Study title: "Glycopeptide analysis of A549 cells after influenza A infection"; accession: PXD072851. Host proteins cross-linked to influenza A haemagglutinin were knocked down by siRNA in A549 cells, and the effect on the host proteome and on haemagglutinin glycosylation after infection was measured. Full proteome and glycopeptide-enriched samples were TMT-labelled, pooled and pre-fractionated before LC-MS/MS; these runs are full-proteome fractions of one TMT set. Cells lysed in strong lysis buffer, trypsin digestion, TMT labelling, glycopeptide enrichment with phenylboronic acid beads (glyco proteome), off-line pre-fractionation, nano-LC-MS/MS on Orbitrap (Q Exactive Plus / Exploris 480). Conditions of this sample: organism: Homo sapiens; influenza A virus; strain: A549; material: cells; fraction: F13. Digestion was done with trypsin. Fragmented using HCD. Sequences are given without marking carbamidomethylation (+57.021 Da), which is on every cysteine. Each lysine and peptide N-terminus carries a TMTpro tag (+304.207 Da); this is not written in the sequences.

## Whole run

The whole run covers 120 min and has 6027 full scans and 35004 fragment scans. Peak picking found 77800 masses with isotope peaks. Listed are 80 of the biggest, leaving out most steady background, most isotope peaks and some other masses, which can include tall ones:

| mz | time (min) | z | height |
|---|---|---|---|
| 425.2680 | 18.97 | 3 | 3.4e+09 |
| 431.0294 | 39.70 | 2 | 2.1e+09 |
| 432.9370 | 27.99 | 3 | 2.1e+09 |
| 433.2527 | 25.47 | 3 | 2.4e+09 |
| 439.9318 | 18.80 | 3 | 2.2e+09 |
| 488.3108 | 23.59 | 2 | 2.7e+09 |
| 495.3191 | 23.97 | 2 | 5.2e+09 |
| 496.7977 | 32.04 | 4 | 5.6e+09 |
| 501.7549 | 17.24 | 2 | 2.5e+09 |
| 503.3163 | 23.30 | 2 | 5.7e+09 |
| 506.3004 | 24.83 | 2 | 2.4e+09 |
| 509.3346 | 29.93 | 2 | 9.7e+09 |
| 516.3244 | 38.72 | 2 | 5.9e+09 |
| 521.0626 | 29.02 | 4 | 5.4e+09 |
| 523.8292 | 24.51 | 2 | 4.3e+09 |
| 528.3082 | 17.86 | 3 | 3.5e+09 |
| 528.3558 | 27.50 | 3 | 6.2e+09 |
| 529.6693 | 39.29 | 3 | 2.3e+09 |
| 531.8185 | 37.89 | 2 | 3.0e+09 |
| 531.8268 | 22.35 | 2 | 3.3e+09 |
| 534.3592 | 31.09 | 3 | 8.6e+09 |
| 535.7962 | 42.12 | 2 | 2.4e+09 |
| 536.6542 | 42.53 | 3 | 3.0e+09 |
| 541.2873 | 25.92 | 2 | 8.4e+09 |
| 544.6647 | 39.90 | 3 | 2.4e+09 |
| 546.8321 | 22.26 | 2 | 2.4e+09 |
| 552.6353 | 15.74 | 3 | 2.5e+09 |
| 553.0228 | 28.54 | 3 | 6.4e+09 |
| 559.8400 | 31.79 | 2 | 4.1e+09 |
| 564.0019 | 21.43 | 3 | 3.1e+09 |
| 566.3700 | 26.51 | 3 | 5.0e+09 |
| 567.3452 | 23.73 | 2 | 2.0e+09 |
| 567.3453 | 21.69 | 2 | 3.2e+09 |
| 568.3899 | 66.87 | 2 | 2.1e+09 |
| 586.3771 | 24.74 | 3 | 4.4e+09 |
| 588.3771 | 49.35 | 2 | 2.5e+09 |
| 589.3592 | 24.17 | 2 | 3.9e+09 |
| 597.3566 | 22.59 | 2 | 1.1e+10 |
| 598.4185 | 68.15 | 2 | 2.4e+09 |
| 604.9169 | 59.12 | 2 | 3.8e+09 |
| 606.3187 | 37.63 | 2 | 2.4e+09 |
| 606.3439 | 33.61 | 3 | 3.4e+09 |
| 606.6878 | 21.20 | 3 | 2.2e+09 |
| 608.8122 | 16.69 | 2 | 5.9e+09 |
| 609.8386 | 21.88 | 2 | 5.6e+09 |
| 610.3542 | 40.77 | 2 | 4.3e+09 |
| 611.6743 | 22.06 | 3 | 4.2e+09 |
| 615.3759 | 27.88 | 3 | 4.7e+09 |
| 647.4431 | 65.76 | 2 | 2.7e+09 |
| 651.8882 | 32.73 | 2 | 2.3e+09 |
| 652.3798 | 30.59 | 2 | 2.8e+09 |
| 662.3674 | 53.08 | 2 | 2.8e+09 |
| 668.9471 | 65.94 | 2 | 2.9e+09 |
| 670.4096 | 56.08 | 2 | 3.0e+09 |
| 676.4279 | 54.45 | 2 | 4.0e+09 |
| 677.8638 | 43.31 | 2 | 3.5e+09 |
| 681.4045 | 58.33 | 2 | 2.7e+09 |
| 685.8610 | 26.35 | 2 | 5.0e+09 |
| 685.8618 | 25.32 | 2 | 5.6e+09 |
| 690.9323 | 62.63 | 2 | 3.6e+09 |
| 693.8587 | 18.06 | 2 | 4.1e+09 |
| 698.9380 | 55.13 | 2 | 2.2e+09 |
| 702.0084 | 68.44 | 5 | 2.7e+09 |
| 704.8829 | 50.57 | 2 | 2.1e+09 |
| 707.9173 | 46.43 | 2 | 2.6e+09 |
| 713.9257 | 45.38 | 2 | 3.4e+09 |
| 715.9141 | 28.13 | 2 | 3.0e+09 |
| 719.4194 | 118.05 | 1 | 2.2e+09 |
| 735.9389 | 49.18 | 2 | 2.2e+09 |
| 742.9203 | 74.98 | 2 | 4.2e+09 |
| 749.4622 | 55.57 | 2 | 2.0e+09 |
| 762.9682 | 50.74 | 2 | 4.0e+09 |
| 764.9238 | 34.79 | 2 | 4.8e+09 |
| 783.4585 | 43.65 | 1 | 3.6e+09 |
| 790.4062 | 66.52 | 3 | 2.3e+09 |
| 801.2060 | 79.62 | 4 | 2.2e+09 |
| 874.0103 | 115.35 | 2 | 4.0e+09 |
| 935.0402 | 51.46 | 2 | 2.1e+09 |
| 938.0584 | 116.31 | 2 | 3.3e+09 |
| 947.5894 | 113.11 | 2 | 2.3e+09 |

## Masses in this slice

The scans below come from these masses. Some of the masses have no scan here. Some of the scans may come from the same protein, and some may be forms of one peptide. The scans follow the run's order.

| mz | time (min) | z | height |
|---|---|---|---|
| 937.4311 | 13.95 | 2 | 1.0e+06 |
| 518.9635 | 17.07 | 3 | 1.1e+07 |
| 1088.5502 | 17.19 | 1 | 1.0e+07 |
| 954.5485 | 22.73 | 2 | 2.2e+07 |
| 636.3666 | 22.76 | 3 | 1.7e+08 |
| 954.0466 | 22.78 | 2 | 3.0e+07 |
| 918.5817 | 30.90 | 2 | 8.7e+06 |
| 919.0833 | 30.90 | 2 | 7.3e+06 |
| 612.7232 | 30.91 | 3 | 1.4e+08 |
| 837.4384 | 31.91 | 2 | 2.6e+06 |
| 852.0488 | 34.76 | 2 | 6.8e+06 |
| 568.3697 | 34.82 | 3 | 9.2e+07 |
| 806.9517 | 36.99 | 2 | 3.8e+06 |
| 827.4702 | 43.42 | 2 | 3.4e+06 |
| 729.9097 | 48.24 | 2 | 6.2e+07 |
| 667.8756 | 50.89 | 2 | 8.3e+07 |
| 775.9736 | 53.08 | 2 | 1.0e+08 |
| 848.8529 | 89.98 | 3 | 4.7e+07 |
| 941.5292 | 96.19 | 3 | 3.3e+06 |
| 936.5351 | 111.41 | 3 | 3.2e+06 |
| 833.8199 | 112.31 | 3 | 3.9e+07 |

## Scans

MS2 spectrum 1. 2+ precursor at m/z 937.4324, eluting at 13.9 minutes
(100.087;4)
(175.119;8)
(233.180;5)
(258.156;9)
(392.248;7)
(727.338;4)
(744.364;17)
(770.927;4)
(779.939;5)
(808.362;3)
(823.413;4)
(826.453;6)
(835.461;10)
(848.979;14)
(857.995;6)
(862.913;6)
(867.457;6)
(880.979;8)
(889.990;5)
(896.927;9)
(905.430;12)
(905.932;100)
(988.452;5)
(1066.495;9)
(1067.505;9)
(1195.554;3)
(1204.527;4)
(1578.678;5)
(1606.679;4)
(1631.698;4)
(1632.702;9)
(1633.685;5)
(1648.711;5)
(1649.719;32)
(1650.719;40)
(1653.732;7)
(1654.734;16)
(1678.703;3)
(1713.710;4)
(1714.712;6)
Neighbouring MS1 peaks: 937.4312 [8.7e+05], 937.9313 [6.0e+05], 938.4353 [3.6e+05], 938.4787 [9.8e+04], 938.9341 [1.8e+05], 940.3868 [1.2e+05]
Ranked matches:
  SNTSEQDQAGTEM[+15.9949]R: strong, 90%
Interpreted peaks: 175.119 [y1], 258.156 [y2-64], 392.248 [b1], 744.364 [y7-64], 808.362 [y7], 823.413 [b5], 905.430 [precursor-64(2+)], 1066.495 [b7], 1067.505 [b7 M+1]

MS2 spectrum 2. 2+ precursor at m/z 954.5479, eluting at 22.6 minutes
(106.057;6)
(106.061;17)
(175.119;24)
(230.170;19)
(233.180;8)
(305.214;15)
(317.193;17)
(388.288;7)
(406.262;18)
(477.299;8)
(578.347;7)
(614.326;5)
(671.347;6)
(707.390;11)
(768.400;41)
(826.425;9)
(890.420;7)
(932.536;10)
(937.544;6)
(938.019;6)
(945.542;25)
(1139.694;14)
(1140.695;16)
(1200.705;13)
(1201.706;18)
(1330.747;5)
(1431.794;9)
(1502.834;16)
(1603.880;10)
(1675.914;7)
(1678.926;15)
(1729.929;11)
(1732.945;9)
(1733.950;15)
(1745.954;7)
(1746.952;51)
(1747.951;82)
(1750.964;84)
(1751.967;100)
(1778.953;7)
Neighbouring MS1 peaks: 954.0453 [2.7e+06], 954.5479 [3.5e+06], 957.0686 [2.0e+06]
Ranked matches:
  TATEKPGPAEAAR picked at isotope +1: very strong, 99%
Interpreted peaks: 175.119 [y1], 305.214 [tag ion], 317.193 [y3], 406.262 [b1], 477.299 [b2], 578.347 [b3], 614.326 [y6], 671.347 [y7], 707.390 [b4], 768.400 [y8], 1139.694 [b5], 1140.695 [b5 M+1], 1200.705 [y9], 1201.706 [y9 M+1]

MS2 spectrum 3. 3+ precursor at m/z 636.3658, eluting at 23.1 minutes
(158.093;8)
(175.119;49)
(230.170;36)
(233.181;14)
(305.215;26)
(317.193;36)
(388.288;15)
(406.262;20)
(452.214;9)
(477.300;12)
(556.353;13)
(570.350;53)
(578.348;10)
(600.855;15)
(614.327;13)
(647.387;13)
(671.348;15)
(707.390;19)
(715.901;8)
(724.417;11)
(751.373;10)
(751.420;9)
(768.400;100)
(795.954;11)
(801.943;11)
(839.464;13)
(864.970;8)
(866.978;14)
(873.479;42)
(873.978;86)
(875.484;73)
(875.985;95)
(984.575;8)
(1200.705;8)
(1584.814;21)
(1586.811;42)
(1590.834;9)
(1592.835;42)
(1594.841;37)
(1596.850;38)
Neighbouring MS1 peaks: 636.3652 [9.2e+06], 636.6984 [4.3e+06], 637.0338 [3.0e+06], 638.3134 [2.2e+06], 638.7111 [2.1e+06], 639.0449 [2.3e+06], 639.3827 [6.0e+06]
Ranked matches:
  TATEKPGPAEAAR: very strong, 99%
Interpreted peaks: 158.093 [y1-17], 175.119 [y1], 305.215 [tag ion], 317.193 [y3], 406.262 [b1], 452.214 [internal PGPAE], 477.300 [b2], 570.350 [b5(2+)], 578.348 [b3], 600.855 [y9(2+)], 614.327 [y6], 647.387 [b7(2+)], 671.348 [y7], 707.390 [b4], 715.901 [y11(2+)], 751.373 [y8-17], 751.420 [y12(2+)], 768.400 [y8], 795.954 [b10(2+)], 1200.705 [y9]

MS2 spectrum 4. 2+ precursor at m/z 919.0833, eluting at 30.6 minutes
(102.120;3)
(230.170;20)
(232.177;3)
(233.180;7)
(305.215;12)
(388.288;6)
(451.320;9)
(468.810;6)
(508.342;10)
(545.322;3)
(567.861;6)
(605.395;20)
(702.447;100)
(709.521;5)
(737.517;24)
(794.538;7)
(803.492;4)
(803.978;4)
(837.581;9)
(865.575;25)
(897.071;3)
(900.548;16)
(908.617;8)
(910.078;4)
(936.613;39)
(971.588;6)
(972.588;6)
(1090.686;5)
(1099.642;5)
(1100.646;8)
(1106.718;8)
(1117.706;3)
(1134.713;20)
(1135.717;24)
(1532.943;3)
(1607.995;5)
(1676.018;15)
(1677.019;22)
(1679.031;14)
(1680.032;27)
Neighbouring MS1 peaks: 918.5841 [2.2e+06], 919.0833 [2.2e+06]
Ranked matches:
  KGAAPTPPGK picked at isotope +1: very strong, 99%
Interpreted peaks: 305.215 [tag ion], 451.320 [y1], 508.342 [y2], 567.861 [b6(2+)], 605.395 [y3], 702.447 [y4], 709.521 [a1], 737.517 [b1], 794.538 [b2], 803.492 [y5], 837.581 [a3], 865.575 [b3], 900.548 [y6], 908.617 [a4], 936.613 [b4], 971.588 [y7], 972.588 [y7 M+1], 1099.642 [y9], 1100.646 [y9 M+1], 1106.718 [a6], 1134.713 [b6], 1135.717 [b6 M+1]

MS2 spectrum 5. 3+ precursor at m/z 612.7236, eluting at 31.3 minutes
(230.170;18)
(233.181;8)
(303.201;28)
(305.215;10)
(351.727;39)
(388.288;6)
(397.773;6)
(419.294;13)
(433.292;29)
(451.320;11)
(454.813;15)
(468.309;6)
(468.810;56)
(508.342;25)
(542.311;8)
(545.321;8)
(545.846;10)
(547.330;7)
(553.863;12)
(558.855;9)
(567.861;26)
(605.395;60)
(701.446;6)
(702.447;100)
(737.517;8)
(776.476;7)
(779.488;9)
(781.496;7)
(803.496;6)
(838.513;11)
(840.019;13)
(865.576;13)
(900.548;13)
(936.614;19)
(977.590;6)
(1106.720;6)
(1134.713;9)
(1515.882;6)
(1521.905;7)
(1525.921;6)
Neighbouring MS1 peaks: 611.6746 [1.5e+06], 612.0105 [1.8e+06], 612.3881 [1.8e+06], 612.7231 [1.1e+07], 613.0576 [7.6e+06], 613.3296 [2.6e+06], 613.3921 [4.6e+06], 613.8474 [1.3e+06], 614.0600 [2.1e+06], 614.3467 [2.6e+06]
Ranked matches:
  KGAAPTPPGK: very strong, 99%
Interpreted peaks: 303.201 [y3(2+)], 305.215 [tag ion], 351.727 [y4(2+)], 397.773 [b2(2+)], 433.292 [b3(2+)], 451.320 [y1], 468.810 [b4(2+)], 508.342 [y2], 558.855 [b6-18(2+)], 567.861 [b6(2+)], 605.395 [y3], 702.447 [y4], 737.517 [b1], 803.496 [y5], 865.576 [b3], 900.548 [y6], 936.614 [b4], 1106.720 [a6], 1134.713 [b6]

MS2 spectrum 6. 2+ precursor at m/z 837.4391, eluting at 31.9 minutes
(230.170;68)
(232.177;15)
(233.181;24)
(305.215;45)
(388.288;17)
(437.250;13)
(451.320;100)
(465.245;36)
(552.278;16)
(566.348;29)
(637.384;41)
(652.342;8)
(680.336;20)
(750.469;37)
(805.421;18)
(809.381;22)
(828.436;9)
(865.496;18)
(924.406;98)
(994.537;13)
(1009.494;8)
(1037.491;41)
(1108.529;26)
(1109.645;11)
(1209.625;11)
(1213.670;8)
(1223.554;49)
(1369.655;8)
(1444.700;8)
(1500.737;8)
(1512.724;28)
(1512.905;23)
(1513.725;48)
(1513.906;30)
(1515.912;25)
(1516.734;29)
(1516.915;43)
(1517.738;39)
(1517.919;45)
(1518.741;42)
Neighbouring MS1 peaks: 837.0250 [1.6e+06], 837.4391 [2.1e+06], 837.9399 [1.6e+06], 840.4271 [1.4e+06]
Ranked matches:
  CSQEDIADK: very strong, 99%
Interpreted peaks: 305.215 [tag ion], 437.250 [a1], 451.320 [y1], 465.245 [b1], 552.278 [b2], 566.348 [y2], 637.384 [y3], 652.342 [a3], 680.336 [b3], 750.469 [y4], 809.381 [b4], 828.436 [precursor-18(2+)], 865.496 [y5], 924.406 [b5], 994.537 [y6], 1009.494 [a6], 1037.491 [b6], 1108.529 [b7], 1209.625 [y8], 1223.554 [b8]

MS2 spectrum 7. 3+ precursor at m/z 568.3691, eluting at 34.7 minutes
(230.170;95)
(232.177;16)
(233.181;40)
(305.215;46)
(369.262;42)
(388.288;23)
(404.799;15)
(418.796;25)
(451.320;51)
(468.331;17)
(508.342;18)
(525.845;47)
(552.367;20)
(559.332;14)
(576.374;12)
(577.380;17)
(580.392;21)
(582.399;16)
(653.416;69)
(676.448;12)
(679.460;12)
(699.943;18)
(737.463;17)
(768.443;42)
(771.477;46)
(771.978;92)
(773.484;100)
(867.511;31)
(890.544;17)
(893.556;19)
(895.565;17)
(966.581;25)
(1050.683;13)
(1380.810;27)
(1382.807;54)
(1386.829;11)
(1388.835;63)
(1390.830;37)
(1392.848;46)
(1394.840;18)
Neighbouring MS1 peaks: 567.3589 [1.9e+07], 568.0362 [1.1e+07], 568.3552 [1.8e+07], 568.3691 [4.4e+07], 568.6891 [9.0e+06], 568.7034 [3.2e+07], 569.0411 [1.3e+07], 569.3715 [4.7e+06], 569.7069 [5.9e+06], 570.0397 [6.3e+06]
Ranked matches:
  KVVDTTK: very strong, 99%
Interpreted peaks: 305.215 [tag ion], 369.262 [b1(2+)], 418.796 [b2(2+)], 451.320 [y1], 468.331 [b3(2+)], 525.845 [b4(2+)], 552.367 [y2], 576.374 [b5(2+)], 653.416 [y3], 768.443 [y4], 867.511 [y5], 966.581 [y6], 1050.683 [b4]

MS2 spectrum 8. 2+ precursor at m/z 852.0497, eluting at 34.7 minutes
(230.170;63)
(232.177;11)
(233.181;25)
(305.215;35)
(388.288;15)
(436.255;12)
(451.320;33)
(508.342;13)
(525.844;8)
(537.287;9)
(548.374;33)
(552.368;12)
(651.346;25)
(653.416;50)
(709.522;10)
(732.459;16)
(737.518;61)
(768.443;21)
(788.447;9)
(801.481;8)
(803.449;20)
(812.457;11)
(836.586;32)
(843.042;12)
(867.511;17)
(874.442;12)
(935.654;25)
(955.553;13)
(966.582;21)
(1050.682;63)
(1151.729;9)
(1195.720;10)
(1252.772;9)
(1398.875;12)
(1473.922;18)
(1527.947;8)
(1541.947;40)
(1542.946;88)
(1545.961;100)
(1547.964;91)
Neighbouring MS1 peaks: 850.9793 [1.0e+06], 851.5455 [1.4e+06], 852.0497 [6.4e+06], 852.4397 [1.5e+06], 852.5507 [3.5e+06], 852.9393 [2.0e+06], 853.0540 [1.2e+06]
The same neutral mass as scan 7, at another charge and at about the same time. Shared peaks include scan 7's b4, b4(2+), y1, y2, y3, y4, y5 and y6.
Ranked matches:
  KVVDTTK: very strong, 99%
Interpreted peaks: 305.215 [tag ion], 451.320 [y1], 525.844 [b4(2+)], 552.368 [y2], 653.416 [y3], 709.522 [a1], 737.518 [b1], 768.443 [y4], 836.586 [b2], 843.042 [precursor-18(2+)], 867.511 [y5], 935.654 [b3], 966.582 [y6], 1050.682 [b4], 1151.729 [b5], 1252.772 [b6]

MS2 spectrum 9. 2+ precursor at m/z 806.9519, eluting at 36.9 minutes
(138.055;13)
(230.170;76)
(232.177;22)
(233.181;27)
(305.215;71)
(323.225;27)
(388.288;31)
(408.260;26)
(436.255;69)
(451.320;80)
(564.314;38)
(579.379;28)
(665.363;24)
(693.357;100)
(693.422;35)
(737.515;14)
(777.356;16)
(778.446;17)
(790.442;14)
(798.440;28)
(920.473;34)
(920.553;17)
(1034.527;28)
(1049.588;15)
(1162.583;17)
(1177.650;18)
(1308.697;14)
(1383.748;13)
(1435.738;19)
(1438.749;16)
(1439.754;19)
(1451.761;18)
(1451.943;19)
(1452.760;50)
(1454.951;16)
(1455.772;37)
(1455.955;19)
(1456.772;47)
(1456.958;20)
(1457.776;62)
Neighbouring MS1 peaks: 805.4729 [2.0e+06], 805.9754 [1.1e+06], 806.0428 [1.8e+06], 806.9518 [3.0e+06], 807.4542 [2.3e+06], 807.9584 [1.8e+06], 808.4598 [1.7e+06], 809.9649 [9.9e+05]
Ranked matches:
  MQEINNQK: very strong, 99%
Interpreted peaks: 305.215 [tag ion], 408.260 [a1], 436.255 [b1], 451.320 [y1], 564.314 [b2], 579.379 [y2], 665.363 [a3], 693.357 [b3], 693.422 [y3], 790.442 [y4-17], 798.440 [precursor-17(2+)], 920.553 [y5], 1034.527 [b6], 1049.588 [y6], 1162.583 [b7], 1177.650 [y7]

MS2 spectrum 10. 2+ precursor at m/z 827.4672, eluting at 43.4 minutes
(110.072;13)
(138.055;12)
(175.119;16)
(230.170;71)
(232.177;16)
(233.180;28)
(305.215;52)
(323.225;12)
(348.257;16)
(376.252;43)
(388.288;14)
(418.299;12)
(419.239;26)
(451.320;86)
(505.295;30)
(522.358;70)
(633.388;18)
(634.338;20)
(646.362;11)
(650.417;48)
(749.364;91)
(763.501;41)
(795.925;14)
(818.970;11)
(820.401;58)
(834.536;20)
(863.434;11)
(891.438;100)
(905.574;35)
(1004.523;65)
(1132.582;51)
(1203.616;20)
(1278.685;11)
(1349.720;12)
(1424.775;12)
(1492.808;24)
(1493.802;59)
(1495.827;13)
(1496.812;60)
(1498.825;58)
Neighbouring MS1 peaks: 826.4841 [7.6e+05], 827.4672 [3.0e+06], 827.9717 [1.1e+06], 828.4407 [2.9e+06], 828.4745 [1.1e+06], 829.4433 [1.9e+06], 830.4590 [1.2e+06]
Ranked matches:
  AEEDAALQAK: very strong, 99%
Interpreted peaks: 305.215 [tag ion], 348.257 [a1], 376.252 [b1], 451.320 [y1], 505.295 [b2], 522.358 [y2], 633.388 [y3-17], 634.338 [b3], 650.417 [y3], 749.364 [b4], 763.501 [y4], 820.401 [b5], 834.536 [y5], 891.438 [b6], 905.574 [y6], 1004.523 [b7], 1132.582 [b8], 1203.616 [b9], 1278.685 [y9]

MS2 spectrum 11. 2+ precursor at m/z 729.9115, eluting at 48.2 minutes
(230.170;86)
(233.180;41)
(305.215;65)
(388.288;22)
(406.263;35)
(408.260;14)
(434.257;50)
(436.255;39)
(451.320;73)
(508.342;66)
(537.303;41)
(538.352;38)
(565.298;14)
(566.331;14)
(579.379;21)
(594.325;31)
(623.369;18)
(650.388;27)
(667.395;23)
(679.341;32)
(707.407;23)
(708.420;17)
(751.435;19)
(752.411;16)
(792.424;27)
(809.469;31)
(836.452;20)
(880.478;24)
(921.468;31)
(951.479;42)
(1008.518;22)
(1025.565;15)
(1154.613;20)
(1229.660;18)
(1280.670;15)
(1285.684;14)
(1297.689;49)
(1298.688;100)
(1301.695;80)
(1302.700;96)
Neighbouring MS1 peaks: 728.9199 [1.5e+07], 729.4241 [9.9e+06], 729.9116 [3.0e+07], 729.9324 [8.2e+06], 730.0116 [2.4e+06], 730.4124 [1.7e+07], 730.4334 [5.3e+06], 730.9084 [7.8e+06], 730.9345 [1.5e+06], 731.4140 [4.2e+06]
Ranked matches:
  EMNLESK: very strong, 99%
Interpreted peaks: 305.215 [tag ion], 406.263 [a1], 434.257 [b1], 451.320 [y1], 537.303 [a2], 538.352 [y2], 565.298 [b2], 667.395 [y3], 679.341 [b3], 792.424 [b4], 921.468 [b5], 1025.565 [y6]
Likely interfering peptide: MTITEQK/2 at m/z 729.93, with 579.379 [y2], 650.388 [b3], 708.420 [y3], 751.435 [b4], 809.469 [y4], 880.478 [b5]

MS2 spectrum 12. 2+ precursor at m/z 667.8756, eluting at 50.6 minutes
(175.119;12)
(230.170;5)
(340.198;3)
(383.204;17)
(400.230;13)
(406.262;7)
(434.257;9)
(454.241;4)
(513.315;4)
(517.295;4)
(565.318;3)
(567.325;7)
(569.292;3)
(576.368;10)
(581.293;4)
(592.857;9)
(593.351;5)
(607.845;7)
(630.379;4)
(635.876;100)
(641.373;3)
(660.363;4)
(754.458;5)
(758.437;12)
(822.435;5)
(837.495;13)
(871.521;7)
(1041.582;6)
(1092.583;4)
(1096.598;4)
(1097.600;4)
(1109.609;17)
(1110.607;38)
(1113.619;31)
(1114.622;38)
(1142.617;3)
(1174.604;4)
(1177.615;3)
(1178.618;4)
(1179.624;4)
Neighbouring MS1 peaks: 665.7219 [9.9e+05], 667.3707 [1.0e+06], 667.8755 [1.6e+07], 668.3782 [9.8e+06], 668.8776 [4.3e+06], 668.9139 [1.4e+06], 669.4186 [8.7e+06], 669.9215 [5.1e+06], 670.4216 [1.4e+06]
Ranked matches:
  EM[+15.9949]IQLPGAR: very strong, 99%
Interpreted peaks: 175.119 [y1], 383.204 [y4-17], 400.230 [y4], 406.262 [a1], 434.257 [b1], 513.315 [y5], 517.295 [b2-64], 581.293 [b2], 630.379 [b3-64], 635.876 [precursor-64(2+)], 641.373 [y6], 754.458 [y7], 758.437 [b4-64], 822.435 [b4], 837.495 [y8-64], 871.521 [b5-64], 1142.617 [b8-18]

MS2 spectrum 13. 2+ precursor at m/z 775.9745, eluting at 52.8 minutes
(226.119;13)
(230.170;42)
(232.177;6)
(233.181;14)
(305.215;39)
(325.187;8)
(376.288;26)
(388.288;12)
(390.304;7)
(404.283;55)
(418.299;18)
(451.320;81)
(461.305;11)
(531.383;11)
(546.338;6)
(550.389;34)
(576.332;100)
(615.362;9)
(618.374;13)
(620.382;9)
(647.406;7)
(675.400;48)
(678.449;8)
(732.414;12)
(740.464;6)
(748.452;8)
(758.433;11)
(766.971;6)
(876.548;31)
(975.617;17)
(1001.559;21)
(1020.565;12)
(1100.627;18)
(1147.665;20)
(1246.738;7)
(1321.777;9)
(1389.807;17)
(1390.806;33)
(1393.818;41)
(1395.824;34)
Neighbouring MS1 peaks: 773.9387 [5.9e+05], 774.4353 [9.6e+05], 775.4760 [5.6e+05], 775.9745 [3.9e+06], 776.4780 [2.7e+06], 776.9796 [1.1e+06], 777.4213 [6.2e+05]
Ranked matches:
  VGDVTPQVK: very strong, 99%
Interpreted peaks: 226.119 [internal PQ], 305.215 [tag ion], 325.187 [internal PQV], 376.288 [a1], 404.283 [b1], 451.320 [y1], 461.305 [b2], 550.389 [y2], 576.332 [b3], 647.406 [a4], 675.400 [b4], 678.449 [y3], 758.433 [b5-18], 766.971 [precursor-18(2+)], 876.548 [y5], 975.617 [y6], 1001.559 [b7], 1100.627 [b8], 1147.665 [y8]

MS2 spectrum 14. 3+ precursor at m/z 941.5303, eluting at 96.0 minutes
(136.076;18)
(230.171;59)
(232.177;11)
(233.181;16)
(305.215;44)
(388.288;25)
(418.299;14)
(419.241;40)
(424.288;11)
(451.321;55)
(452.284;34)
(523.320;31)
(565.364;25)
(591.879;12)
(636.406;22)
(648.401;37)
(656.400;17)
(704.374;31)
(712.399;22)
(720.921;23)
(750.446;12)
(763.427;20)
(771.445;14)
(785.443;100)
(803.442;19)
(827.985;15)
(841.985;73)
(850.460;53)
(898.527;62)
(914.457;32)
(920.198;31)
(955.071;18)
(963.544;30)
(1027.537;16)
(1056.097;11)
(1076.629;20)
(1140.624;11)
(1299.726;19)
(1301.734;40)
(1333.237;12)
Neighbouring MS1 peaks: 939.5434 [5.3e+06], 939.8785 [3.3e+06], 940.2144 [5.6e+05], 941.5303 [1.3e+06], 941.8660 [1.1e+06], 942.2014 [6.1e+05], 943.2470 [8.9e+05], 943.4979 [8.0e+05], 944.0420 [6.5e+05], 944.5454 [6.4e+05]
Ranked matches:
  FAINKEEEILLSDM[+15.9949]NK: very strong, 99%
Interpreted peaks: 305.215 [tag ion], 424.288 [a1], 451.321 [y1], 452.284 [b1], 523.320 [b2], 565.364 [y2], 591.879 [b5(2+)], 636.406 [b3], 648.401 [y3-64], 656.400 [b6(2+)], 712.399 [y3], 720.921 [b7(2+)], 750.446 [b4], 763.427 [y4-64], 785.443 [b8(2+)], 841.985 [b9(2+)], 850.460 [y5-64], 898.527 [b10(2+)], 914.457 [y5], 920.198 [precursor-64(3+)], 955.071 [b11(2+)], 963.544 [y6-64], 1027.537 [y6], 1056.097 [b13(2+)], 1076.629 [y7-64], 1140.624 [y7]

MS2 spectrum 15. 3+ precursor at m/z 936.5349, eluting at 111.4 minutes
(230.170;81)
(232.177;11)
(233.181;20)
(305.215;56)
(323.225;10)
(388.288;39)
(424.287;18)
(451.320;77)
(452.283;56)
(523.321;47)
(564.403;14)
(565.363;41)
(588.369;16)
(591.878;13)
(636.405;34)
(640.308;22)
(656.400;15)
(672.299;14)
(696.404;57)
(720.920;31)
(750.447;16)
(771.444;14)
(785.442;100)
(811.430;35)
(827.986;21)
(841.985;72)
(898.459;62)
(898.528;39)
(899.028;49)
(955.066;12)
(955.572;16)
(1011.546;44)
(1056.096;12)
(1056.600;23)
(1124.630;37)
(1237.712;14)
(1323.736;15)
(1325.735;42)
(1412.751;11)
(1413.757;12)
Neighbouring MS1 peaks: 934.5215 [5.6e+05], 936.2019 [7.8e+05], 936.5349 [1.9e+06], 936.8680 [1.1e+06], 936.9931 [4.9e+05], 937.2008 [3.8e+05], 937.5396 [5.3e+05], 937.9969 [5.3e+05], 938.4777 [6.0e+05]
Ranked matches:
  FAINKEEEILLSDMNK picked at isotope +1: very strong, 99%
Interpreted peaks: 305.215 [tag ion], 424.287 [a1], 451.320 [y1], 452.283 [b1], 523.321 [b2], 565.363 [y2], 591.878 [b5(2+)], 636.405 [b3], 656.400 [b6(2+)], 696.404 [y3], 720.920 [b7(2+)], 750.447 [b4], 785.442 [b8(2+)], 811.430 [y4], 841.985 [b9(2+)], 898.459 [y5], 898.528 [b10(2+)], 899.028 [b10(2+) M+1], 955.066 [b11(2+)], 955.572 [b11(2+) M+1], 1011.546 [y6], 1056.096 [b13(2+)], 1056.600 [b13(2+) M+1], 1124.630 [y7], 1237.712 [y8]

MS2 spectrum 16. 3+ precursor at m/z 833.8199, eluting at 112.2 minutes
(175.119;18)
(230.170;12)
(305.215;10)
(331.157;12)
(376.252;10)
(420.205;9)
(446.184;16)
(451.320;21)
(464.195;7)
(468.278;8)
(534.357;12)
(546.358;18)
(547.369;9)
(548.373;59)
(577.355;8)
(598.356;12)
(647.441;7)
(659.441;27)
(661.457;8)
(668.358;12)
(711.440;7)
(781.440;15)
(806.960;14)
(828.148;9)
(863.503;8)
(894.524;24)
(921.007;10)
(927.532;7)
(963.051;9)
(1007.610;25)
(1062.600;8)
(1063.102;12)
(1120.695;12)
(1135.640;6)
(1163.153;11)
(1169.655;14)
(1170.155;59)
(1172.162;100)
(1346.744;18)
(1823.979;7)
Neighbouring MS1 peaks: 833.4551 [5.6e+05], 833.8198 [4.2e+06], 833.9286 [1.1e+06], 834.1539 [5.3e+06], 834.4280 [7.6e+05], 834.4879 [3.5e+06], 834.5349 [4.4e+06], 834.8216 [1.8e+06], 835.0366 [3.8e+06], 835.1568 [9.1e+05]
Ranked matches:
  AGLLPSGPRPGYAAIQALLSSR: strong, 90%
Interpreted peaks: 175.119 [y1], 305.215 [tag ion], 376.252 [b1], 546.358 [b3], 577.355 [b9(2+)], 659.441 [b4], 806.960 [b14(2+)], 828.148 [precursor-17(3+)], 863.503 [b15(2+)], 921.007 [y18(2+)], 927.532 [b16(2+)], 963.051 [b17(2+)], 1062.600 [y21(2+)], 1063.102 [y21(2+) M+1], 1346.744 [y13], 1823.979 [y18-17]
Likely interfering peptide: YAELLLIPK/2 at m/z 834.53, with 451.320 [y1], 548.373 [y2], 661.457 [y3], 668.358 [b3], 781.440 [b4], 894.524 [b5], 1007.610 [b6], 1120.695 [b7]

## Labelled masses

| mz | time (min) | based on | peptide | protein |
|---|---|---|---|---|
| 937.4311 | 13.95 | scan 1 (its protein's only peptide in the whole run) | SNTSEQDQAGTEM[+15.9949]R | CGNL1 (rests on one peptide) |
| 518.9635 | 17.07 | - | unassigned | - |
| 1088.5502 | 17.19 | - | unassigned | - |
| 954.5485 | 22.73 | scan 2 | TATEKPGPAEAAR picked at isotope +1 | FDXR |
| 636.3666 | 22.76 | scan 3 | TATEKPGPAEAAR | FDXR |
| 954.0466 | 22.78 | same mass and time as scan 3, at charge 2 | TATEKPGPAEAAR | FDXR |
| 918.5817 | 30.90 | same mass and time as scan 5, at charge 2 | KGAAPTPPGK | TCOF1 |
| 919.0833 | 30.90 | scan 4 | KGAAPTPPGK picked at isotope +1 | TCOF1 |
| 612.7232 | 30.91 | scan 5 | KGAAPTPPGK | TCOF1 |
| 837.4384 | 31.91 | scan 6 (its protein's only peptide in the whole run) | CSQEDIADK | FARSB (rests on one peptide) |
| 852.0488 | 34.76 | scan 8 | KVVDTTK | TCOF1 |
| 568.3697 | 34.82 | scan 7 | KVVDTTK | TCOF1 |
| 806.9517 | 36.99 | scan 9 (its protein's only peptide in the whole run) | MQEINNQK | KIF14 (rests on one peptide) |
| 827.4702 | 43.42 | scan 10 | AEEDAALQAK | TCOF1 |
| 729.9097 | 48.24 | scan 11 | EMNLESK | ZNF512 |
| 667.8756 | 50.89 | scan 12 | EM[+15.9949]IQLPGAR | FDXR |
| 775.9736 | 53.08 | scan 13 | VGDVTPQVK | TCOF1 |
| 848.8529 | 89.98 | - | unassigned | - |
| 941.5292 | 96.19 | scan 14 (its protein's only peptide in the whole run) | FAINKEEEILLSDM[+15.9949]NK | WRN (rests on one peptide) |
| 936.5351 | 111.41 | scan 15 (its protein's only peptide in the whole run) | FAINKEEEILLSDMNK picked at isotope +1 | WRN (rests on one peptide) |
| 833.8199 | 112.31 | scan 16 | AGLLPSGPRPGYAAIQALLSSR | FDXR |

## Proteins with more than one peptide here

- Scans 2, 3, 12 and 16: 3 peptides of NADPH:adrenodoxin oxidoreductase, mitochondrial (FDXR, P22570). These scans cover residues 243-251, 283-295 and 427-448 of its 491 residues.
- Scans 4, 5, 7, 8, 10 and 13: 4 peptides of Treacle protein (TCOF1, Q13428). These scans cover residues 65-74, 245-253, 909-918 and 1329-1335 of its 1488 residues.